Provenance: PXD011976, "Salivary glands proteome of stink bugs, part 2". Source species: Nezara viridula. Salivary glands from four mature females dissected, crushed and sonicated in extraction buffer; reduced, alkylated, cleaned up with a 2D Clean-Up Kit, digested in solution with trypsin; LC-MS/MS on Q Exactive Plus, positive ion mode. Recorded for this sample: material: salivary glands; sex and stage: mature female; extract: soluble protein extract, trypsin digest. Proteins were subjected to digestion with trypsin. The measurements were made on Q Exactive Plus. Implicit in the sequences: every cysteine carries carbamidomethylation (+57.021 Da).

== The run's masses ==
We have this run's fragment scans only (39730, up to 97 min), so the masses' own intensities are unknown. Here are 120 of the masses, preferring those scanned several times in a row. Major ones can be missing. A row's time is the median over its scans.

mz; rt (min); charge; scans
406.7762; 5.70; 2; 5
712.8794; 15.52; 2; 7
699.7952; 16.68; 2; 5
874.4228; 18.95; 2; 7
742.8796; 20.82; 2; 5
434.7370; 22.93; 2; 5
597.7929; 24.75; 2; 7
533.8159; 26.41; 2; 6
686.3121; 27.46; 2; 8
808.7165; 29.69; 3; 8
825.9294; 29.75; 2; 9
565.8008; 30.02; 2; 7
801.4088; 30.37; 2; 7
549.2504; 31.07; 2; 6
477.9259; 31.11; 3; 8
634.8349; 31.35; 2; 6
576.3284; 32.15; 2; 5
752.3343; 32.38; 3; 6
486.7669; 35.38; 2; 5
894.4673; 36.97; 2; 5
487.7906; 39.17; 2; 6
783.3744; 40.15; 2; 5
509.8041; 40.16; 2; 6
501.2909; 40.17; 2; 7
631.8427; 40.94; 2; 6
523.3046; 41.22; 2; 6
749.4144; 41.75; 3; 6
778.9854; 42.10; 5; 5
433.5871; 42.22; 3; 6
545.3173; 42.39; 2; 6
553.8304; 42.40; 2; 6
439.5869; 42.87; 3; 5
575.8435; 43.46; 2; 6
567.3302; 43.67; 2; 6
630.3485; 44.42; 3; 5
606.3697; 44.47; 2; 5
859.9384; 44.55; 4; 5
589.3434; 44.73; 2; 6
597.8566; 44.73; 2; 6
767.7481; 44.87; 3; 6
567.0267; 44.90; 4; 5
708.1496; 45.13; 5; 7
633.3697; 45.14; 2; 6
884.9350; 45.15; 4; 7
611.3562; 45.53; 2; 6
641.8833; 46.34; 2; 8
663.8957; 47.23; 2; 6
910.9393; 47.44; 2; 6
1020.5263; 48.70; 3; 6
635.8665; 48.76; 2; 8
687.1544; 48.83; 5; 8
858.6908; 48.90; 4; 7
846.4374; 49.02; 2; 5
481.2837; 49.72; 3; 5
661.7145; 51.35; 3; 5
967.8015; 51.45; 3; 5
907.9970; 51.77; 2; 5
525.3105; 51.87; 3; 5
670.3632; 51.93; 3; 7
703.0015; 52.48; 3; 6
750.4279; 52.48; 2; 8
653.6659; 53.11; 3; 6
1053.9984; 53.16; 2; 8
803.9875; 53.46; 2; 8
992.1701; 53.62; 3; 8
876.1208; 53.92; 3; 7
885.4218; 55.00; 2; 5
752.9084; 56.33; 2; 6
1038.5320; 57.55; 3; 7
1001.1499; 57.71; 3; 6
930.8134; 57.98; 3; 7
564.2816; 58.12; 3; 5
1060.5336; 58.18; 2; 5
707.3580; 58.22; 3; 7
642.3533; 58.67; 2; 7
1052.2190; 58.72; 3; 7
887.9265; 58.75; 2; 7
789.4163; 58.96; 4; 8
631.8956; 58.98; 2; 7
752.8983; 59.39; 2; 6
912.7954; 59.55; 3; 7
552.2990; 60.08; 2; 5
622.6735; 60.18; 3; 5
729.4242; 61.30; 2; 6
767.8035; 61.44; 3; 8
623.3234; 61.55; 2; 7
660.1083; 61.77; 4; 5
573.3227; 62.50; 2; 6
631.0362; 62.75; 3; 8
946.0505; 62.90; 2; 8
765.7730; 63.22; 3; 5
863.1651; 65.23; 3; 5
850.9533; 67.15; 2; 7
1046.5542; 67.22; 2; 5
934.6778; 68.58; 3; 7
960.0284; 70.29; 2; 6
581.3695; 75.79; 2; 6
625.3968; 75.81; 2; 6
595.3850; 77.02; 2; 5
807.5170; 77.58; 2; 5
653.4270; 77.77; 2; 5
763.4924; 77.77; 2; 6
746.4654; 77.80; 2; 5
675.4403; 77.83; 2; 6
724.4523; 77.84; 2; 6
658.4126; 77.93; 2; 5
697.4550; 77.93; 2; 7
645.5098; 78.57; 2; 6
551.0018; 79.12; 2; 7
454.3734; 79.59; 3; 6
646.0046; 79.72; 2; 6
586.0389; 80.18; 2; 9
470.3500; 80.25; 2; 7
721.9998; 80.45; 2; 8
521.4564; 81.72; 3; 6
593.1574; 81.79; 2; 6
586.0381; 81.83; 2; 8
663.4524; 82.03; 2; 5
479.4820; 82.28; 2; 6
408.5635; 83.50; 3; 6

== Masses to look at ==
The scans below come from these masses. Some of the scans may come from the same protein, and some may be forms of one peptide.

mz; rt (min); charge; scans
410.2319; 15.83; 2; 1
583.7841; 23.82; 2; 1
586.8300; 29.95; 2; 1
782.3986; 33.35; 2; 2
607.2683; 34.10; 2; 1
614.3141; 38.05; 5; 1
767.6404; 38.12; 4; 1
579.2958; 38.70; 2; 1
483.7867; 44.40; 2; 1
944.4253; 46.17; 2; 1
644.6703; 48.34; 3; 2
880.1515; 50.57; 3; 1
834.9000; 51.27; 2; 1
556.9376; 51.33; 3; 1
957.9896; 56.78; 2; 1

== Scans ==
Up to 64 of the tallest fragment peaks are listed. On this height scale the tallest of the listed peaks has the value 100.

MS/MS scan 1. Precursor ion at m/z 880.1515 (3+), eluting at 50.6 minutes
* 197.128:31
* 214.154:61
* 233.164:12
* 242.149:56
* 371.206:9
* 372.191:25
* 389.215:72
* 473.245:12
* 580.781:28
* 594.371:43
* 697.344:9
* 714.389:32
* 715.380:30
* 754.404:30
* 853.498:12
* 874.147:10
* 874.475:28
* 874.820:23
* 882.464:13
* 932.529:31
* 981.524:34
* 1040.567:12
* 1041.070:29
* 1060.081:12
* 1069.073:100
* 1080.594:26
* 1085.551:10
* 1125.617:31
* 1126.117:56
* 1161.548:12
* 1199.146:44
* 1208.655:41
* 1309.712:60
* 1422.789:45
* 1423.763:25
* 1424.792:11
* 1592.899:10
Proposed sequence: QLFIGSEGTLGIITGAVVQCPPRPK (very high, 99%)
Source protein: D-2-hydroxyglutarate dehydrogenase, mitochondrial (NEZAVI_LOCUS304, A0A9P0DXR0)
Matched peaks:
* 197.128:31 unassigned
* 214.154:61 a2
* 233.164:12 unassigned
* 242.149:56 b2
* 371.206:9 b3-H2O
* 372.191:25 b3-NH3
* 389.215:72 b3
* 473.245:12 unassigned
* 580.781:28 unassigned
* 594.371:43 y5
* 697.344:9 unassigned
* 714.389:32 unassigned
* 715.380:30 unassigned
* 754.404:30 y6
* 853.498:12 y16^2+
* 874.147:10 precursor-H2O^3+
* 874.475:28 precursor-NH3^3+
* 874.820:23 unassigned
* 882.464:13 y7
* 932.529:31 y18^2+
* 981.524:34 y8
* 1040.567:12 y20^2+
* 1041.070:29 y20^2+ iso1
* 1060.081:12 y21-H2O^2+
* 1069.073:100 y21^2+
* 1080.594:26 y9
* 1085.551:10 b11-H2O
* 1125.617:31 y22^2+
* 1126.117:56 y22^2+ iso1
* 1161.548:12 unassigned
* 1199.146:44 y23^2+
* 1208.655:41 y11
* 1309.712:60 y12
* 1422.789:45 y13
* 1423.763:25 unassigned
* 1424.792:11 unassigned
* 1592.899:10 y15

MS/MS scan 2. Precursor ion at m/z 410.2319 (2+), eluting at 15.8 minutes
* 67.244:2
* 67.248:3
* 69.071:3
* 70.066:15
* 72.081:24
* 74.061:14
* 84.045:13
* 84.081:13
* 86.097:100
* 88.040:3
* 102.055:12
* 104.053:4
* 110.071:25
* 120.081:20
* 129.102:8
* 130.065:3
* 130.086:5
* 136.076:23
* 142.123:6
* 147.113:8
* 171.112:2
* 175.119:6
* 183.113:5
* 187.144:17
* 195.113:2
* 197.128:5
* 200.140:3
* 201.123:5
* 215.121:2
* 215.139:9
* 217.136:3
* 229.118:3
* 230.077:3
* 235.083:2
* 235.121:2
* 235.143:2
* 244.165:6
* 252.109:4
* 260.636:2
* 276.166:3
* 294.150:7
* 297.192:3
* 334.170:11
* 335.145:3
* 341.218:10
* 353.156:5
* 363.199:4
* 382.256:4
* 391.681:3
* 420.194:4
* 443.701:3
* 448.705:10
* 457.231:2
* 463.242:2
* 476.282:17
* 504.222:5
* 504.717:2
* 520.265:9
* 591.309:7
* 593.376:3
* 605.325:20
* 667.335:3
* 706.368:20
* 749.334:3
Proposed sequence: ITESLTR (very high, 98%)
Source protein: D-2-hydroxyglutarate dehydrogenase, mitochondrial (NEZAVI_LOCUS304, A0A9P0DXR0)
Matched peaks:
* 67.244:2 unassigned
* 67.248:3 unassigned
* 69.071:3 unassigned
* 70.066:15 unassigned
* 72.081:24 unassigned
* 74.061:14 immonium T
* 84.045:13 immonium E-H2O
* 84.081:13 unassigned
* 86.097:100 immonium L/I
* 88.040:3 unassigned
* 102.055:12 immonium E
* 104.053:4 unassigned
* 110.071:25 unassigned
* 120.081:20 unassigned
* 129.102:8 unassigned
* 130.065:3 unassigned
* 130.086:5 unassigned
* 136.076:23 unassigned
* 142.123:6 unassigned
* 147.113:8 unassigned
* 171.112:2 unassigned
* 175.119:6 y1
* 183.113:5 unassigned
* 187.144:17 a2
* 195.113:2 unassigned
* 197.128:5 b2-H2O
* 200.140:3 unassigned
* 201.123:5 unassigned
* 215.121:2 unassigned
* 215.139:9 b2
* 217.136:3 unassigned
* 229.118:3 unassigned
* 230.077:3 unassigned
* 235.083:2 unassigned
* 235.121:2 unassigned
* 235.143:2 unassigned
* 244.165:6 unassigned
* 252.109:4 unassigned
* 260.636:2 unassigned
* 276.166:3 y2
* 294.150:7 unassigned
* 297.192:3 unassigned
* 334.170:11 unassigned
* 335.145:3 unassigned
* 341.218:10 unassigned
* 353.156:5 unassigned
* 363.199:4 unassigned
* 382.256:4 unassigned
* 391.681:3 unassigned
* 420.194:4 unassigned
* 443.701:3 unassigned
* 448.705:10 unassigned
* 457.231:2 unassigned
* 463.242:2 unassigned
* 476.282:17 y4
* 504.222:5 unassigned
* 504.717:2 unassigned
* 520.265:9 unassigned
* 591.309:7 unassigned
* 593.376:3 unassigned
* 605.325:20 y5
* 667.335:3 unassigned
* 706.368:20 y6
* 749.334:3 unassigned

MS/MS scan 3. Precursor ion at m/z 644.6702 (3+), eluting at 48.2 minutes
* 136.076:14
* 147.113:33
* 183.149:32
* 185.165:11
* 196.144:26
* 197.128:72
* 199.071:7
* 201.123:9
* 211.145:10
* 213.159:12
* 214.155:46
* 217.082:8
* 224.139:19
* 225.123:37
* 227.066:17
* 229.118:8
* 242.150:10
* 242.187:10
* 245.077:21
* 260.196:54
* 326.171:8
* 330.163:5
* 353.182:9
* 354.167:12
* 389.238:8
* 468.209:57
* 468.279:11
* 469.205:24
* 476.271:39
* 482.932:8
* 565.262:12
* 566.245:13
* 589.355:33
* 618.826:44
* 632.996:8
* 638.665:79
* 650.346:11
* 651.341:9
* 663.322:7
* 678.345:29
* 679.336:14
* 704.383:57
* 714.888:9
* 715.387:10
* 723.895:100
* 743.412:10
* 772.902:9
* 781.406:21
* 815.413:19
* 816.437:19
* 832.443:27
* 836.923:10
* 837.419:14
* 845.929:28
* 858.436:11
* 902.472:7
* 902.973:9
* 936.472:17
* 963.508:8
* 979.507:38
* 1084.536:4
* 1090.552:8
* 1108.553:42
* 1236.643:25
Proposed sequence: QLEDPIKEFQDISELK (very high, 99%)
Source protein: Thioredoxin domain-containing protein (NEZAVI_LOCUS12972, A0A9P0MV39)
Matched peaks:
* 136.076:14 unassigned
* 147.113:33 y1
* 183.149:32 PI-CO internal
* 185.165:11 unassigned
* 196.144:26 unassigned
* 197.128:72 unassigned
* 199.071:7 SE-H2O internal
* 201.123:9 IS internal
* 211.145:10 PI internal
* 213.159:12 unassigned
* 214.155:46 a2
* 217.082:8 SE internal
* 224.139:19 b2-H2O
* 225.123:37 b2-NH3
* 227.066:17 ED-H2O internal
* 229.118:8 DI internal
* 242.150:10 b2
* 242.187:10 y2-H2O
* 245.077:21 ED internal
* 260.196:54 y2
* 326.171:8 DPI internal
* 330.163:5 ISE internal
* 353.182:9 b3-H2O
* 354.167:12 b3-NH3
* 389.238:8 y3
* 468.209:57 b4-H2O
* 468.279:11 PIKE internal
* 469.205:24 unassigned
* 476.271:39 y4
* 482.932:8 unassigned
* 565.262:12 b5-H2O
* 566.245:13 b5-NH3
* 589.355:33 y5
* 618.826:44 y10^2+
* 632.996:8 unassigned
* 638.665:79 precursor-H2O^3+
* 650.346:11 unassigned
* 651.341:9 unassigned
* 663.322:7 b11-H2O^2+
* 678.345:29 b6-H2O
* 679.336:14 b6-NH3
* 704.383:57 y6
* 714.888:9 y12-H2O^2+
* 715.387:10 y12-NH3^2+
* 723.895:100 y12^2+
* 743.412:10 PIKEFQ internal
* 772.902:9 y13-NH3^2+
* 781.406:21 y13^2+
* 815.413:19 y7-NH3
* 816.437:19 unassigned
* 832.443:27 y7
* 836.923:10 unassigned
* 837.419:14 y14-NH3^2+
* 845.929:28 y14^2+
* 858.436:11 unassigned
* 902.472:7 y15^2+
* 902.973:9 y15^2+ iso1
* 936.472:17 b8-NH3
* 963.508:8 unassigned
* 979.507:38 y8
* 1084.536:4 unassigned
* 1090.552:8 unassigned
* 1108.553:42 y9
* 1236.643:25 y10

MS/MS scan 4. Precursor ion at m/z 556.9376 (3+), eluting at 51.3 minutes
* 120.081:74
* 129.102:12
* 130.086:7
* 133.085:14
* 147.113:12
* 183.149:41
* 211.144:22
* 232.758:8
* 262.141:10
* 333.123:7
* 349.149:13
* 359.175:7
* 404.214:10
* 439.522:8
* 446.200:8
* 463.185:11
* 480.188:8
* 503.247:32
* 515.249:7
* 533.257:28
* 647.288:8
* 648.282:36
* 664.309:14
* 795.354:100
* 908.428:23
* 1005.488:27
Proposed sequence: FSNMLAPIFDEAADK (very high, 99%)
Source protein: Thioredoxin domain-containing protein (NEZAVI_LOCUS12972, A0A9P0MV39)
Matched peaks:
* 120.081:74 immonium F
* 129.102:12 y1-H2O
* 130.086:7 y1-NH3
* 133.085:14 unassigned
* 147.113:12 y1
* 183.149:41 PI-CO internal
* 211.144:22 PI internal
* 232.758:8 unassigned
* 262.141:10 y2
* 333.123:7 SNM internal
* 349.149:13 b3
* 359.175:7 NML internal
* 404.214:10 y4
* 439.522:8 unassigned
* 446.200:8 y8-NH3^2+
* 463.185:11 FDEA internal
* 480.188:8 b4
* 503.247:32 y9^2+
* 515.249:7 y5-H2O
* 533.257:28 y5
* 647.288:8 b6-NH3
* 648.282:36 y6
* 664.309:14 b6
* 795.354:100 y7
* 908.428:23 y8
* 1005.488:27 y9

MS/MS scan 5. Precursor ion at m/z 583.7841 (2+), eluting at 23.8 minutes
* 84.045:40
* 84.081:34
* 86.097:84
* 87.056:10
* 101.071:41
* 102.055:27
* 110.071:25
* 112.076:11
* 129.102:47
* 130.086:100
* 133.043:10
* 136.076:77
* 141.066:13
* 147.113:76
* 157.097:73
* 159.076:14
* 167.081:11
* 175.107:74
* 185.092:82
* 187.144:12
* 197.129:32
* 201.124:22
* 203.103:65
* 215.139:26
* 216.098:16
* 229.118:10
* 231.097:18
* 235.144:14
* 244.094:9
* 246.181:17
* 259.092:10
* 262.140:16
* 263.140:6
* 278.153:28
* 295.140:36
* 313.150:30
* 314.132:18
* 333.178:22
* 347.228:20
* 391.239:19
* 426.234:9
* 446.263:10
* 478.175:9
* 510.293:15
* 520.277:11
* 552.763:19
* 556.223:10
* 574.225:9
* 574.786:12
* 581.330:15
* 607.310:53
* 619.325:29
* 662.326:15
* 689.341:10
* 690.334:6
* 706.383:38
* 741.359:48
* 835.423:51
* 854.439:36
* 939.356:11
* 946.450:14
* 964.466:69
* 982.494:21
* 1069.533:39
Proposed sequence: TTEEVSEIMK (very high, 99%)
Source protein: D-2-hydroxyglutarate dehydrogenase, mitochondrial (NEZAVI_LOCUS304, A0A9P0DXR0)
Matched peaks:
* 84.045:40 immonium E-H2O
* 84.081:34 immonium K-NH3
* 86.097:84 immonium L/I
* 87.056:10 unassigned
* 101.071:41 unassigned
* 102.055:27 immonium E
* 110.071:25 unassigned
* 112.076:11 unassigned
* 129.102:47 y1-H2O
* 130.086:100 y1-NH3
* 133.043:10 unassigned
* 136.076:77 unassigned
* 141.066:13 unassigned
* 147.113:76 y1
* 157.097:73 unassigned
* 159.076:14 unassigned
* 167.081:11 unassigned
* 175.107:74 a2
* 185.092:82 b2-H2O
* 187.144:12 unassigned
* 197.129:32 unassigned
* 201.124:22 EV-CO internal
* 203.103:65 b2
* 215.139:26 unassigned
* 216.098:16 unassigned
* 229.118:10 EV internal
* 231.097:18 TE internal
* 235.144:14 unassigned
* 244.094:9 unassigned
* 246.181:17 unassigned
* 259.092:10 EE internal
* 262.140:16 unassigned
* 263.140:6 unassigned
* 278.153:28 y2
* 295.140:36 unassigned
* 313.150:30 unassigned
* 314.132:18 b3-H2O
* 333.178:22 unassigned
* 347.228:20 unassigned
* 391.239:19 y3
* 426.234:9 unassigned
* 446.263:10 unassigned
* 478.175:9 unassigned
* 510.293:15 unassigned
* 520.277:11 y4
* 552.763:19 unassigned
* 556.223:10 unassigned
* 574.225:9 unassigned
* 574.786:12 unassigned
* 581.330:15 unassigned
* 607.310:53 y5
* 619.325:29 unassigned
* 662.326:15 unassigned
* 689.341:10 unassigned
* 690.334:6 unassigned
* 706.383:38 y6
* 741.359:48 unassigned
* 835.423:51 y7
* 854.439:36 unassigned
* 939.356:11 unassigned
* 946.450:14 y8-H2O
* 964.466:69 y8
* 982.494:21 unassigned
* 1069.533:39 unassigned

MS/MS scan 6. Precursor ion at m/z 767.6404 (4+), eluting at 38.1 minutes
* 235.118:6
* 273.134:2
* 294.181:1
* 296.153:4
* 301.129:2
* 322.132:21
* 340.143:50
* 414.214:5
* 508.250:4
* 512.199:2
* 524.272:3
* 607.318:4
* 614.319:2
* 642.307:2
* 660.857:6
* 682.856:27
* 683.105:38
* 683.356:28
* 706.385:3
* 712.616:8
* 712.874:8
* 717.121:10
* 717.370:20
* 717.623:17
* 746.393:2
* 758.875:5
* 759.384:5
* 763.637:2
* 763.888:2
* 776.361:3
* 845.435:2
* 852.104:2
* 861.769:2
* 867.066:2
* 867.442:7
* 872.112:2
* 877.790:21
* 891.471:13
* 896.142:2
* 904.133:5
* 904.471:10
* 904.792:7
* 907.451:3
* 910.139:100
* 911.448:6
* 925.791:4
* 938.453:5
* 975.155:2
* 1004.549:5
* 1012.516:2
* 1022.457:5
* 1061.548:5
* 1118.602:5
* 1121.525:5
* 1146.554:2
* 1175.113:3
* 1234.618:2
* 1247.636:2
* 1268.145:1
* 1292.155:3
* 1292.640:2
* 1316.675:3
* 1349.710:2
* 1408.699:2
Proposed sequence: AMHPPGQNIVVFRPDVALSNERDETFK (high, 90%)
Source protein: Thioredoxin domain-containing protein (NEZAVI_LOCUS12972, A0A9P0MV39)
Matched peaks:
* 235.118:6 unassigned
* 273.134:2 unassigned
* 294.181:1 y2
* 296.153:4 unassigned
* 301.129:2 unassigned
* 322.132:21 b3-H2O
* 340.143:50 b3
* 414.214:5 unassigned
* 508.250:4 unassigned
* 512.199:2 unassigned
* 524.272:3 y4
* 607.318:4 PPGQNI internal
* 614.319:2 unassigned
* 642.307:2 unassigned
* 660.857:6 unassigned
* 682.856:27 y24^4+
* 683.105:38 y24^4+ iso1
* 683.356:28 y24^4+ iso2
* 706.385:3 unassigned
* 712.616:8 unassigned
* 712.874:8 unassigned
* 717.121:10 y25^4+
* 717.370:20 y25^4+ iso1
* 717.623:17 y25^4+ iso2
* 746.393:2 unassigned
* 758.875:5 unassigned
* 759.384:5 unassigned
* 763.637:2 unassigned
* 763.888:2 unassigned
* 776.361:3 unassigned
* 845.435:2 y22^3+
* 852.104:2 unassigned
* 861.769:2 unassigned
* 867.066:2 unassigned
* 867.442:7 unassigned
* 872.112:2 unassigned
* 877.790:21 y23^3+
* 891.471:13 unassigned
* 896.142:2 unassigned
* 904.133:5 unassigned
* 904.471:10 unassigned
* 904.792:7 unassigned
* 907.451:3 unassigned
* 910.139:100 y24^3+
* 911.448:6 unassigned
* 925.791:4 unassigned
* 938.453:5 unassigned
* 975.155:2 unassigned
* 1004.549:5 unassigned
* 1012.516:2 unassigned
* 1022.457:5 unassigned
* 1061.548:5 y18^2+
* 1118.602:5 unassigned
* 1121.525:5 unassigned
* 1146.554:2 unassigned
* 1175.113:3 y20^2+
* 1234.618:2 unassigned
* 1247.636:2 unassigned
* 1268.145:1 unassigned
* 1292.155:3 unassigned
* 1292.640:2 unassigned
* 1316.675:3 unassigned
* 1349.710:2 unassigned
* 1408.699:2 y12

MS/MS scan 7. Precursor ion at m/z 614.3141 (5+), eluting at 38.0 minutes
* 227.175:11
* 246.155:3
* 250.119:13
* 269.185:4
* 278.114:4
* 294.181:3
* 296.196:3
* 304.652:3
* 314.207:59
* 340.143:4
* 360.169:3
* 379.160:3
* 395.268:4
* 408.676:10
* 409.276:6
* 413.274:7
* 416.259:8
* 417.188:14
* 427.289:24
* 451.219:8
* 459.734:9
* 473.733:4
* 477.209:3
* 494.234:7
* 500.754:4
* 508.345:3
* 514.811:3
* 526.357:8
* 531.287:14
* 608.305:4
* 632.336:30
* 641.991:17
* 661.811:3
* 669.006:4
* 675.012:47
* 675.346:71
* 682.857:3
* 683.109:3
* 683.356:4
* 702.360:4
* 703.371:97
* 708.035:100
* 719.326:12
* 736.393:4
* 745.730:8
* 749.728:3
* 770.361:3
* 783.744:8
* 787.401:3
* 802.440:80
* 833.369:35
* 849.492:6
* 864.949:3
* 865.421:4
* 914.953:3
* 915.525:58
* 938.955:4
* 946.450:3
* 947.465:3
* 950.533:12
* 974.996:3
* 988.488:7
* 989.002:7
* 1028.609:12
Proposed sequence: AMHPPGQNIVVFRPDVALSNERDETFK (low, 55%); anything else (low, 45%)
Source protein: Thioredoxin domain-containing protein (NEZAVI_LOCUS12972, A0A9P0MV39), if the peptide is right
Matched peaks:
* 227.175:11 unassigned
* 246.155:3 unassigned
* 250.119:13 unassigned
* 269.185:4 unassigned
* 278.114:4 unassigned
* 294.181:3 y2
* 296.196:3 unassigned
* 304.652:3 unassigned
* 314.207:59 unassigned
* 340.143:4 b3
* 360.169:3 b7^2+
* 379.160:3 unassigned
* 395.268:4 unassigned
* 408.676:10 b8-NH3^2+
* 409.276:6 unassigned
* 413.274:7 unassigned
* 416.259:8 unassigned
* 417.188:14 b8^2+
* 427.289:24 unassigned
* 451.219:8 unassigned
* 459.734:9 unassigned
* 473.733:4 b9^2+
* 477.209:3 unassigned
* 494.234:7 PPGQN internal
* 500.754:4 unassigned
* 508.345:3 unassigned
* 514.811:3 unassigned
* 526.357:8 unassigned
* 531.287:14 unassigned
* 608.305:4 unassigned
* 632.336:30 unassigned
* 641.991:17 y16^3+
* 661.811:3 unassigned
* 669.006:4 unassigned
* 675.012:47 y17^3+
* 675.346:71 y17^3+ iso1
* 682.857:3 unassigned
* 683.109:3 unassigned
* 683.356:4 unassigned
* 702.360:4 unassigned
* 703.371:97 unassigned
* 708.035:100 y18^3+
* 719.326:12 b7
* 736.393:4 unassigned
* 745.730:8 y19^3+
* 749.728:3 unassigned
* 770.361:3 unassigned
* 783.744:8 y20^3+
* 787.401:3 unassigned
* 802.440:80 unassigned
* 833.369:35 b8
* 849.492:6 unassigned
* 864.949:3 unassigned
* 865.421:4 unassigned
* 914.953:3 unassigned
* 915.525:58 unassigned
* 938.955:4 unassigned
* 946.450:3 b9
* 947.465:3 unassigned
* 950.533:12 unassigned
* 974.996:3 unassigned
* 988.488:7 unassigned
* 989.002:7 unassigned
* 1028.609:12 unassigned

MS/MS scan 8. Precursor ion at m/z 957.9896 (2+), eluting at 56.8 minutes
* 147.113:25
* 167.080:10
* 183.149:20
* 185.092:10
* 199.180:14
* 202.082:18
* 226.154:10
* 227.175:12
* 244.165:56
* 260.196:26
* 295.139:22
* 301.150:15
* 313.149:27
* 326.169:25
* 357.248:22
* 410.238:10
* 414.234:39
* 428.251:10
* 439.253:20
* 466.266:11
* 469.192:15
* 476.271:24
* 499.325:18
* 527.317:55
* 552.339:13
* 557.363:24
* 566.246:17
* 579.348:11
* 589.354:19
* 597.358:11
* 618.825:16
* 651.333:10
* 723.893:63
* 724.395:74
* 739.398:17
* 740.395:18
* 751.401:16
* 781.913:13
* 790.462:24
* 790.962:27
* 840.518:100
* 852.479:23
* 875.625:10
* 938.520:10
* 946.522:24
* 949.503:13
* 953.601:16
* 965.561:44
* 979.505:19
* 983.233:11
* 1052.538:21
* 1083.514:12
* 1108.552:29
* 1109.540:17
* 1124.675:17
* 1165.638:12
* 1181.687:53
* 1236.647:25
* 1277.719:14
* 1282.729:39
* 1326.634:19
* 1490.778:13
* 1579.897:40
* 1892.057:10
Relative to scan 3, the neutral mass is about 17.02 Da lighter. Shared peaks include scan 3's y2, y4, y5, y8, y9, y10, y10^2+ and y12^2+.
Proposed sequence: [Gln->pyro-Glu]-QLEDPIKEFQDISELK (very high, 99%)
Source protein: Thioredoxin domain-containing protein (NEZAVI_LOCUS12972, A0A9P0MV39)
Matched peaks:
* 147.113:25 y1
* 167.080:10 unassigned
* 183.149:20 unassigned
* 185.092:10 unassigned
* 199.180:14 unassigned
* 202.082:18 unassigned
* 226.154:10 unassigned
* 227.175:12 unassigned
* 244.165:56 unassigned
* 260.196:26 y2
* 295.139:22 unassigned
* 301.150:15 unassigned
* 313.149:27 unassigned
* 326.169:25 a3
* 357.248:22 unassigned
* 410.238:10 unassigned
* 414.234:39 unassigned
* 428.251:10 unassigned
* 439.253:20 unassigned
* 466.266:11 unassigned
* 469.192:15 b4
* 476.271:24 y4
* 499.325:18 unassigned
* 527.317:55 unassigned
* 552.339:13 unassigned
* 557.363:24 unassigned
* 566.246:17 b5
* 579.348:11 unassigned
* 589.354:19 y5
* 597.358:11 unassigned
* 618.825:16 y10^2+
* 651.333:10 unassigned
* 723.893:63 y12^2+
* 724.395:74 y12^2+ iso1
* 739.398:17 unassigned
* 740.395:18 unassigned
* 751.401:16 unassigned
* 781.913:13 unassigned
* 790.462:24 unassigned
* 790.962:27 unassigned
* 840.518:100 unassigned
* 852.479:23 unassigned
* 875.625:10 unassigned
* 938.520:10 unassigned
* 946.522:24 unassigned
* 949.503:13 unassigned
* 953.601:16 unassigned
* 965.561:44 unassigned
* 979.505:19 y8
* 983.233:11 unassigned
* 1052.538:21 unassigned
* 1083.514:12 unassigned
* 1108.552:29 y9
* 1109.540:17 unassigned
* 1124.675:17 unassigned
* 1165.638:12 unassigned
* 1181.687:53 unassigned
* 1236.647:25 y10
* 1277.719:14 unassigned
* 1282.729:39 unassigned
* 1326.634:19 unassigned
* 1490.778:13 unassigned
* 1579.897:40 unassigned
* 1892.057:10 unassigned

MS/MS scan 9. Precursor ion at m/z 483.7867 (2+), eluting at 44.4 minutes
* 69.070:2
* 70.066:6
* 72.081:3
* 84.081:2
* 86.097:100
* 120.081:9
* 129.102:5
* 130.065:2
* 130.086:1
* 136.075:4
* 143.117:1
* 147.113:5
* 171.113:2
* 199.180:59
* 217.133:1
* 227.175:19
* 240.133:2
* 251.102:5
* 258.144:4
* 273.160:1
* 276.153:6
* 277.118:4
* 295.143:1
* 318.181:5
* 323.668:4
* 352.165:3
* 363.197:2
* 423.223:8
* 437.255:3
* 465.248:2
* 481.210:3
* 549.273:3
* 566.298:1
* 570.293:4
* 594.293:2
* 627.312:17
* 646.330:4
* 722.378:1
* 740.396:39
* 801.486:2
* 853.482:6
Proposed sequence: IIIGFFEK (very high, 99%)
Source protein: Thioredoxin domain-containing protein (NEZAVI_LOCUS12972, A0A9P0MV39)
Matched peaks:
* 69.070:2 unassigned
* 70.066:6 unassigned
* 72.081:3 unassigned
* 84.081:2 immonium K-NH3
* 86.097:100 immonium L/I
* 120.081:9 immonium F
* 129.102:5 y1-H2O
* 130.065:2 unassigned
* 130.086:1 y1-NH3
* 136.075:4 unassigned
* 143.117:1 IG-CO internal
* 147.113:5 y1
* 171.113:2 IG internal
* 199.180:59 a2
* 217.133:1 unassigned
* 227.175:19 b2
* 240.133:2 unassigned
* 251.102:5 unassigned
* 258.144:4 y2-H2O
* 273.160:1 unassigned
* 276.153:6 y2
* 277.118:4 FE internal
* 295.143:1 FF internal
* 318.181:5 IGF internal
* 323.668:4 unassigned
* 352.165:3 GFF internal
* 363.197:2 unassigned
* 423.223:8 y3
* 437.255:3 unassigned
* 465.248:2 IGFF internal
* 481.210:3 GFFE internal
* 549.273:3 unassigned
* 566.298:1 unassigned
* 570.293:4 y4
* 594.293:2 unassigned
* 627.312:17 y5
* 646.330:4 unassigned
* 722.378:1 unassigned
* 740.396:39 y6
* 801.486:2 unassigned
* 853.482:6 y7

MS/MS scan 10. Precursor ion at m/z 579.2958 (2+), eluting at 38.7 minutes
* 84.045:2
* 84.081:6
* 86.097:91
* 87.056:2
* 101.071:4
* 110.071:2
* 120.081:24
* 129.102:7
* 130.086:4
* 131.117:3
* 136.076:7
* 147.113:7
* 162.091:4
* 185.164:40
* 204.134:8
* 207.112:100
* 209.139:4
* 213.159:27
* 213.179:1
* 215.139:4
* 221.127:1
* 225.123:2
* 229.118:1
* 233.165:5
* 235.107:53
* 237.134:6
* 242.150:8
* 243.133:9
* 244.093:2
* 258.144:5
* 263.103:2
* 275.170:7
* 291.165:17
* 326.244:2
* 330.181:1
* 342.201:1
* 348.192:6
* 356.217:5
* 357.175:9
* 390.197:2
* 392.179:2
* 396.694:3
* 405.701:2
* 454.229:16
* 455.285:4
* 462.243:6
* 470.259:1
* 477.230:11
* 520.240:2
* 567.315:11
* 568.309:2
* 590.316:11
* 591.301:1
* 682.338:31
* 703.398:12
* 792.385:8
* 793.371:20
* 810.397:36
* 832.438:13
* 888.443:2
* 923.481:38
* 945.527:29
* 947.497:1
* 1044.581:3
Proposed sequence: SFIQDLYSGK (very high, 99%)
Source protein: Thioredoxin domain-containing protein (NEZAVI_LOCUS12972, A0A9P0MV39)
Matched peaks:
* 84.045:2 immonium Q-NH3
* 84.081:6 immonium K-NH3
* 86.097:91 immonium L/I
* 87.056:2 unassigned
* 101.071:4 immonium Q
* 110.071:2 unassigned
* 120.081:24 immonium F
* 129.102:7 y1-H2O
* 130.086:4 y1-NH3
* 131.117:3 unassigned
* 136.076:7 immonium Y
* 147.113:7 y1
* 162.091:4 unassigned
* 185.164:40 unassigned
* 204.134:8 y2
* 207.112:100 a2
* 209.139:4 unassigned
* 213.159:27 unassigned
* 213.179:1 unassigned
* 215.139:4 unassigned
* 221.127:1 unassigned
* 225.123:2 unassigned
* 229.118:1 DL internal
* 233.165:5 unassigned
* 235.107:53 b2
* 237.134:6 unassigned
* 242.150:8 IQ internal
* 243.133:9 unassigned
* 244.093:2 QD internal
* 258.144:5 unassigned
* 263.103:2 unassigned
* 275.170:7 unassigned
* 291.165:17 y3
* 326.244:2 unassigned
* 330.181:1 b3-H2O
* 342.201:1 unassigned
* 348.192:6 b3
* 356.217:5 unassigned
* 357.175:9 IQD internal
* 390.197:2 unassigned
* 392.179:2 DLY internal
* 396.694:3 y7-H2O^2+
* 405.701:2 y7^2+
* 454.229:16 y4
* 455.285:4 unassigned
* 462.243:6 y8^2+
* 470.259:1 IQDL internal
* 477.230:11 unassigned
* 520.240:2 QDLY internal
* 567.315:11 y5
* 568.309:2 unassigned
* 590.316:11 unassigned
* 591.301:1 unassigned
* 682.338:31 y6
* 703.398:12 unassigned
* 792.385:8 y7-H2O
* 793.371:20 y7-NH3
* 810.397:36 y7
* 832.438:13 unassigned
* 888.443:2 unassigned
* 923.481:38 y8
* 945.527:29 unassigned
* 947.497:1 unassigned
* 1044.581:3 unassigned
Probable second peptide in the scan: IVLEILSDQK [z=2] - 213.159 is b2, 275.170 is y2, 326.244 is b3, 390.197 is y3, 455.285 is b4, 477.230 is y4, 590.316 is y5, 703.398 is y6, 832.438 is y7, 945.527 is y8

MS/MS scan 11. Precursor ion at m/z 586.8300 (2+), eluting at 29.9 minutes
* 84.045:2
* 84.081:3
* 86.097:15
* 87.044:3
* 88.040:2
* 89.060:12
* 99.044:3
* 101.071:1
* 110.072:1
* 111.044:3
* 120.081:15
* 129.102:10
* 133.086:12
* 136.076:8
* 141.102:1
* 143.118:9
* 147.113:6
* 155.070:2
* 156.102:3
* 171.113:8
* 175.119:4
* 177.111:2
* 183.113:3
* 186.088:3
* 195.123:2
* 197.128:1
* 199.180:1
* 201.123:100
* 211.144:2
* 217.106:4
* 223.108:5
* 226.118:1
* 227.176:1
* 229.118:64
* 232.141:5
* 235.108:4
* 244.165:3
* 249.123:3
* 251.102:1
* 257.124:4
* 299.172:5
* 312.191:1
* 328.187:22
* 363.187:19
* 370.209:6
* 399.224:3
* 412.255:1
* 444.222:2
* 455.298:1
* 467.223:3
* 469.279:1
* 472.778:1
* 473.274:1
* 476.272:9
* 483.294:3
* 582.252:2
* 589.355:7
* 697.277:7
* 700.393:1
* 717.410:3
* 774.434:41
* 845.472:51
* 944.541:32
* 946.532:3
Proposed sequence: DIVAGQLISEK (very high, 99%)
Source protein: Thioredoxin domain-containing protein (NEZAVI_LOCUS12972, A0A9P0MV39)
Matched peaks:
* 84.045:2 immonium E-H2O
* 84.081:3 immonium K-NH3
* 86.097:15 immonium L/I
* 87.044:3 unassigned
* 88.040:2 a1
* 89.060:12 unassigned
* 99.044:3 unassigned
* 101.071:1 immonium Q
* 110.072:1 unassigned
* 111.044:3 unassigned
* 120.081:15 unassigned
* 129.102:10 y1-H2O
* 133.086:12 unassigned
* 136.076:8 unassigned
* 141.102:1 unassigned
* 143.118:9 VA-CO internal
* 147.113:6 y1
* 155.070:2 unassigned
* 156.102:3 unassigned
* 171.113:8 VA internal
* 175.119:4 unassigned
* 177.111:2 unassigned
* 183.113:3 unassigned
* 186.088:3 GQ internal
* 195.123:2 unassigned
* 197.128:1 unassigned
* 199.180:1 LI-CO internal
* 201.123:100 a2
* 211.144:2 unassigned
* 217.106:4 unassigned
* 223.108:5 unassigned
* 226.118:1 unassigned
* 227.176:1 LI internal
* 229.118:64 b2
* 232.141:5 unassigned
* 235.108:4 unassigned
* 244.165:3 unassigned
* 249.123:3 unassigned
* 251.102:1 unassigned
* 257.124:4 AGQ internal
* 299.172:5 GQL internal
* 312.191:1 unassigned
* 328.187:22 b3
* 363.187:19 y3
* 370.209:6 AGQL internal
* 399.224:3 b4
* 412.255:1 GQLI internal
* 444.222:2 unassigned
* 455.298:1 unassigned
* 467.223:3 unassigned
* 469.279:1 unassigned
* 472.778:1 y9^2+
* 473.274:1 unassigned
* 476.272:9 y4
* 483.294:3 unassigned
* 582.252:2 unassigned
* 589.355:7 y5
* 697.277:7 unassigned
* 700.393:1 y6-NH3
* 717.410:3 y6
* 774.434:41 y7
* 845.472:51 y8
* 944.541:32 y9
* 946.532:3 unassigned

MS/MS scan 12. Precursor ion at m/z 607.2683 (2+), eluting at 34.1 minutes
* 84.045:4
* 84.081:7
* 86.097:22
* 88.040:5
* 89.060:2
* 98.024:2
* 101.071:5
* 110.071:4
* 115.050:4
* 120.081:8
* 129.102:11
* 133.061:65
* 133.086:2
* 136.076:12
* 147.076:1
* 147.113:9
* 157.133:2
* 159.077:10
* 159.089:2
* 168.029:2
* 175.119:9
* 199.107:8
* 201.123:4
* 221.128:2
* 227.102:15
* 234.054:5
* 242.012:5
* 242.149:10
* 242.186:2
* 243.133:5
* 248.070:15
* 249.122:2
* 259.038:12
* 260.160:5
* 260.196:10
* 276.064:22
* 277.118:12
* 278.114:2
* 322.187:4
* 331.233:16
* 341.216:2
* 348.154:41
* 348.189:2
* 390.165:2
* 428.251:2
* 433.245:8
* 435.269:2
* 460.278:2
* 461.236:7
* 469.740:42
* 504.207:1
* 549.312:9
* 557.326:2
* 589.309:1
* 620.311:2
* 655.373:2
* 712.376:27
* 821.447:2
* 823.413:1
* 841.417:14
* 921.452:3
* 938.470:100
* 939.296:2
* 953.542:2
Proposed sequence: DCPEYNIFR (very high, 99%)
Source protein: Thioredoxin domain-containing protein (NEZAVI_LOCUS12972, A0A9P0MV39)
Matched peaks:
* 84.045:4 immonium E-H2O
* 84.081:7 unassigned
* 86.097:22 immonium L/I
* 88.040:5 a1
* 89.060:2 unassigned
* 98.024:2 unassigned
* 101.071:5 unassigned
* 110.071:4 unassigned
* 115.050:4 unassigned
* 120.081:8 immonium F
* 129.102:11 unassigned
* 133.061:65 unassigned
* 133.086:2 unassigned
* 136.076:12 immonium Y
* 147.076:1 unassigned
* 147.113:9 unassigned
* 157.133:2 unassigned
* 159.077:10 unassigned
* 159.089:2 unassigned
* 168.029:2 unassigned
* 175.119:9 y1
* 199.107:8 PE-CO internal
* 201.123:4 unassigned
* 221.128:2 unassigned
* 227.102:15 PE internal
* 234.054:5 unassigned
* 242.012:5 unassigned
* 242.149:10 unassigned
* 242.186:2 unassigned
* 243.133:5 unassigned
* 248.070:15 a2
* 249.122:2 unassigned
* 259.038:12 unassigned
* 260.160:5 unassigned
* 260.196:10 unassigned
* 276.064:22 b2
* 277.118:12 unassigned
* 278.114:2 YN internal
* 322.187:4 y2
* 331.233:16 unassigned
* 341.216:2 unassigned
* 348.154:41 unassigned
* 348.189:2 unassigned
* 390.165:2 PEY internal
* 428.251:2 unassigned
* 433.245:8 unassigned
* 435.269:2 y3
* 460.278:2 unassigned
* 461.236:7 unassigned
* 469.740:42 y7^2+
* 504.207:1 PEYN internal
* 549.312:9 y4
* 557.326:2 unassigned
* 589.309:1 unassigned
* 620.311:2 unassigned
* 655.373:2 unassigned
* 712.376:27 y5
* 821.447:2 unassigned
* 823.413:1 y6-H2O
* 841.417:14 y6
* 921.452:3 y7-NH3
* 938.470:100 y7
* 939.296:2 unassigned
* 953.542:2 unassigned

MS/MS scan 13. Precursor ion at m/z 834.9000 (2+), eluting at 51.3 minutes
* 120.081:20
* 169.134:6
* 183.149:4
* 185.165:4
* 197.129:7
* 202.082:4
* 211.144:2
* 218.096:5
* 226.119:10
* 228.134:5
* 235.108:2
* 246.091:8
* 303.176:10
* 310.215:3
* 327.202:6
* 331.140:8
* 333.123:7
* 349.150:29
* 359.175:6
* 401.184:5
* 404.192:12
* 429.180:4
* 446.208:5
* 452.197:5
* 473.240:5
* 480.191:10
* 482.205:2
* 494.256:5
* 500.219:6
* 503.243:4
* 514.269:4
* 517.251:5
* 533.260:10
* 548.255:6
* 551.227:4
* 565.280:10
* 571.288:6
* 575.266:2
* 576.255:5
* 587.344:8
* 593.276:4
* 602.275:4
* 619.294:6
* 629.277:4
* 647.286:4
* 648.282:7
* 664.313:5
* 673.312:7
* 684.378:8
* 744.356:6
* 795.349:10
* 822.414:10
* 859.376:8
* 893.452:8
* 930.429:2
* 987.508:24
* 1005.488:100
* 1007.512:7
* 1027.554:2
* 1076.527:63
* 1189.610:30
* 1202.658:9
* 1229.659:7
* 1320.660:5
The same neutral mass as scan 4, in a different charge state and at about the same time. The peaks in common include that scan's b3, b4, b6, y5, y6, y7, y9 and y9^2+.
Proposed sequence: FSNMLAPIFDEAADK (very high, 99%)
Source protein: Thioredoxin domain-containing protein (NEZAVI_LOCUS12972, A0A9P0MV39)
Matched peaks:
* 120.081:20 immonium F
* 169.134:6 unassigned
* 183.149:4 PI-CO internal
* 185.165:4 unassigned
* 197.129:7 unassigned
* 202.082:4 SN internal
* 211.144:2 PI internal
* 218.096:5 NM-CO internal
* 226.119:10 unassigned
* 228.134:5 unassigned
* 235.108:2 b2
* 246.091:8 NM internal
* 303.176:10 unassigned
* 310.215:3 unassigned
* 327.202:6 unassigned
* 331.140:8 b3-H2O
* 333.123:7 SNM internal
* 349.150:29 b3
* 359.175:6 NML internal
* 401.184:5 unassigned
* 404.192:12 unassigned
* 429.180:4 unassigned
* 446.208:5 y8-NH3^2+
* 452.197:5 a4
* 473.240:5 PIFD internal
* 480.191:10 b4
* 482.205:2 unassigned
* 494.256:5 unassigned
* 500.219:6 unassigned
* 503.243:4 y9^2+
* 514.269:4 unassigned
* 517.251:5 unassigned
* 533.260:10 y5
* 548.255:6 unassigned
* 551.227:4 unassigned
* 565.280:10 a5
* 571.288:6 unassigned
* 575.266:2 b5-H2O
* 576.255:5 unassigned
* 587.344:8 unassigned
* 593.276:4 b5
* 602.275:4 unassigned
* 619.294:6 unassigned
* 629.277:4 unassigned
* 647.286:4 b6-NH3
* 648.282:7 y6
* 664.313:5 b6
* 673.312:7 unassigned
* 684.378:8 unassigned
* 744.356:6 unassigned
* 795.349:10 y7
* 822.414:10 unassigned
* 859.376:8 unassigned
* 893.452:8 unassigned
* 930.429:2 unassigned
* 987.508:24 unassigned
* 1005.488:100 y9
* 1007.512:7 unassigned
* 1027.554:2 unassigned
* 1076.527:63 y10
* 1189.610:30 y11
* 1202.658:9 unassigned
* 1229.659:7 unassigned
* 1320.660:5 y12

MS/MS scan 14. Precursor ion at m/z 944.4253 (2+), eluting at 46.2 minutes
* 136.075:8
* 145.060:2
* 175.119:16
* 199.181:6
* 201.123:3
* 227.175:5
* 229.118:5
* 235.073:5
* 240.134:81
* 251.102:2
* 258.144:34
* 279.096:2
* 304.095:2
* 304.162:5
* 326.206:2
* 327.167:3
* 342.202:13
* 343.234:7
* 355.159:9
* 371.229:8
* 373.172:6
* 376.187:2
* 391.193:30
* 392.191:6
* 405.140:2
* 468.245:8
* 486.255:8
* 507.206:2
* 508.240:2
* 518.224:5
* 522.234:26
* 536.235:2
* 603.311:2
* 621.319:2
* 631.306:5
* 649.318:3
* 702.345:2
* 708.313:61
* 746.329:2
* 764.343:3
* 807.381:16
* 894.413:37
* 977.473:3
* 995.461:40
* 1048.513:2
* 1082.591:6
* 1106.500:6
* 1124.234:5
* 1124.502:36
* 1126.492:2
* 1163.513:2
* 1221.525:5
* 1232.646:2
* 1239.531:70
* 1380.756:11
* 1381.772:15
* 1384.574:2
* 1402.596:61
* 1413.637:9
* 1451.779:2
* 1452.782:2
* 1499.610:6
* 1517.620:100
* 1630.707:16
Proposed sequence: GSLLDYDETSVWMSER (very high, 99%)
Source protein: Thioredoxin domain-containing protein (NEZAVI_LOCUS12972, A0A9P0MV39)
Matched peaks:
* 136.075:8 immonium Y
* 145.060:2 b2
* 175.119:16 y1
* 199.181:6 LL-CO internal
* 201.123:3 SL internal
* 227.175:5 LL internal
* 229.118:5 LD internal
* 235.073:5 unassigned
* 240.134:81 b3-H2O
* 251.102:2 DY-CO internal
* 258.144:34 b3
* 279.096:2 DY internal
* 304.095:2 unassigned
* 304.162:5 y2
* 326.206:2 unassigned
* 327.167:3 unassigned
* 342.202:13 LLD internal
* 343.234:7 a4
* 355.159:9 unassigned
* 371.229:8 b4
* 373.172:6 unassigned
* 376.187:2 unassigned
* 391.193:30 y3
* 392.191:6 unassigned
* 405.140:2 unassigned
* 468.245:8 b5-H2O
* 486.255:8 b5
* 507.206:2 LDYD internal
* 508.240:2 unassigned
* 518.224:5 unassigned
* 522.234:26 y4
* 536.235:2 unassigned
* 603.311:2 unassigned
* 621.319:2 unassigned
* 631.306:5 b6-H2O
* 649.318:3 b6
* 702.345:2 unassigned
* 708.313:61 y5
* 746.329:2 b7-H2O
* 764.343:3 b7
* 807.381:16 y6
* 894.413:37 y7
* 977.473:3 unassigned
* 995.461:40 y8
* 1048.513:2 unassigned
* 1082.591:6 unassigned
* 1106.500:6 y9-H2O
* 1124.234:5 unassigned
* 1124.502:36 y9
* 1126.492:2 unassigned
* 1163.513:2 unassigned
* 1221.525:5 y10-H2O
* 1232.646:2 unassigned
* 1239.531:70 y10
* 1380.756:11 unassigned
* 1381.772:15 unassigned
* 1384.574:2 y11-H2O
* 1402.596:61 y11
* 1413.637:9 unassigned
* 1451.779:2 unassigned
* 1452.782:2 unassigned
* 1499.610:6 y12-H2O
* 1517.620:100 y12
* 1630.707:16 y13

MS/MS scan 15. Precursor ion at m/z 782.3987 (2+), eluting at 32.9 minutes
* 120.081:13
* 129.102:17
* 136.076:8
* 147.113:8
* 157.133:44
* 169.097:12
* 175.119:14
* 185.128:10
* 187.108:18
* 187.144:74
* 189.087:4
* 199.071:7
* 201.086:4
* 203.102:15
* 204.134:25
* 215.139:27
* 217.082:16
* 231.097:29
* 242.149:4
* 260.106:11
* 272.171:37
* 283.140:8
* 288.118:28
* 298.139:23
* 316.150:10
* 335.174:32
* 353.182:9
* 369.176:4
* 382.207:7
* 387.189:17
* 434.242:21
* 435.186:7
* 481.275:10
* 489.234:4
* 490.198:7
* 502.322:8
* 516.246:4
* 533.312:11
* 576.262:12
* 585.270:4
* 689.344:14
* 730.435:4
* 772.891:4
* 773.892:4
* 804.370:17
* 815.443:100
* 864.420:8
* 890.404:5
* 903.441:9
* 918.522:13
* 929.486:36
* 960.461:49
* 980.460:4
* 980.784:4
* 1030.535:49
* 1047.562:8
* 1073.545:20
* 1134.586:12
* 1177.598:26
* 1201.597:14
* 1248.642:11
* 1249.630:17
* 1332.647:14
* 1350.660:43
Proposed sequence: VSEAFTNPGQVVMGK (very high, 99%)
Source protein: Thioredoxin domain-containing protein (NEZAVI_LOCUS12972, A0A9P0MV39)
Matched peaks:
* 120.081:13 immonium F
* 129.102:17 y1-H2O
* 136.076:8 unassigned
* 147.113:8 y1
* 157.133:44 unassigned
* 169.097:12 b2-H2O
* 175.119:14 unassigned
* 185.128:10 unassigned
* 187.108:18 b2
* 187.144:74 unassigned
* 189.087:4 unassigned
* 199.071:7 unassigned
* 201.086:4 unassigned
* 203.102:15 unassigned
* 204.134:25 y2
* 215.139:27 unassigned
* 217.082:16 unassigned
* 231.097:29 unassigned
* 242.149:4 unassigned
* 260.106:11 unassigned
* 272.171:37 unassigned
* 283.140:8 PGQ internal
* 288.118:28 SEA internal
* 298.139:23 b3-H2O
* 316.150:10 b3
* 335.174:32 y3
* 353.182:9 unassigned
* 369.176:4 b4-H2O
* 382.207:7 PGQV internal
* 387.189:17 b4
* 434.242:21 y4
* 435.186:7 SEAF internal
* 481.275:10 PGQVV internal
* 489.234:4 unassigned
* 490.198:7 unassigned
* 502.322:8 unassigned
* 516.246:4 b5-H2O
* 533.312:11 y5
* 576.262:12 unassigned
* 585.270:4 unassigned
* 689.344:14 y13^2+
* 730.435:4 unassigned
* 772.891:4 unassigned
* 773.892:4 unassigned
* 804.370:17 unassigned
* 815.443:100 y8
* 864.420:8 unassigned
* 890.404:5 unassigned
* 903.441:9 unassigned
* 918.522:13 unassigned
* 929.486:36 y9
* 960.461:49 unassigned
* 980.460:4 unassigned
* 980.784:4 unassigned
* 1030.535:49 y10
* 1047.562:8 unassigned
* 1073.545:20 unassigned
* 1134.586:12 unassigned
* 1177.598:26 y11
* 1201.597:14 unassigned
* 1248.642:11 y12
* 1249.630:17 unassigned
* 1332.647:14 unassigned
* 1350.660:43 unassigned

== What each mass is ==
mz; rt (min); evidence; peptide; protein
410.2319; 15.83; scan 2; ITESLTR; D-2-hydroxyglutarate dehydrogenase, mitochondrial (A0A9P0DXR0)
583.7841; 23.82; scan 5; TTEEVSEIMK; D-2-hydroxyglutarate dehydrogenase, mitochondrial (A0A9P0DXR0)
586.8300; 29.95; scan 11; DIVAGQLISEK; Thioredoxin domain-containing protein (A0A9P0MV39)
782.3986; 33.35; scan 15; VSEAFTNPGQVVMGK; Thioredoxin domain-containing protein (A0A9P0MV39)
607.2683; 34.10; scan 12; DCPEYNIFR; Thioredoxin domain-containing protein (A0A9P0MV39)
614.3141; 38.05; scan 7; AMHPPGQNIVVFRPDVALSNERDETFK (uncertain); Thioredoxin domain-containing protein (A0A9P0MV39), if the peptide is right
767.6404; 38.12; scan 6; AMHPPGQNIVVFRPDVALSNERDETFK; Thioredoxin domain-containing protein (A0A9P0MV39)
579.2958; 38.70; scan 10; SFIQDLYSGK; Thioredoxin domain-containing protein (A0A9P0MV39)
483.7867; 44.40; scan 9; IIIGFFEK; Thioredoxin domain-containing protein (A0A9P0MV39)
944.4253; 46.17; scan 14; GSLLDYDETSVWMSER; Thioredoxin domain-containing protein (A0A9P0MV39)
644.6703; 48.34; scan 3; QLEDPIKEFQDISELK; Thioredoxin domain-containing protein (A0A9P0MV39)
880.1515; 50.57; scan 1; QLFIGSEGTLGIITGAVVQCPPRPK; D-2-hydroxyglutarate dehydrogenase, mitochondrial (A0A9P0DXR0)
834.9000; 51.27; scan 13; FSNMLAPIFDEAADK; Thioredoxin domain-containing protein (A0A9P0MV39)
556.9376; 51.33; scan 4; FSNMLAPIFDEAADK; Thioredoxin domain-containing protein (A0A9P0MV39)
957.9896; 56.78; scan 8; [Gln->pyro-Glu]-QLEDPIKEFQDISELK; Thioredoxin domain-containing protein (A0A9P0MV39)

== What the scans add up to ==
- Scans 1, 2 and 5: 3 peptides of D-2-hydroxyglutarate dehydrogenase, mitochondrial (NEZAVI_LOCUS304, A0A9P0DXR0). These scans cover residues 86-95, 231-255 and 366-372 of its 497 residues.
- Scans 3, 4, 6, 8, 9, 10, 11, 12, 13, 14 and 15: 9 peptides of Thioredoxin domain-containing protein (NEZAVI_LOCUS12972, A0A9P0MV39). These scans cover residues 61-90, 140-155, 163-170, 172-180, 202-244, 286-296 and 351-360 of its 406 residues. Scan 7 may belong here too.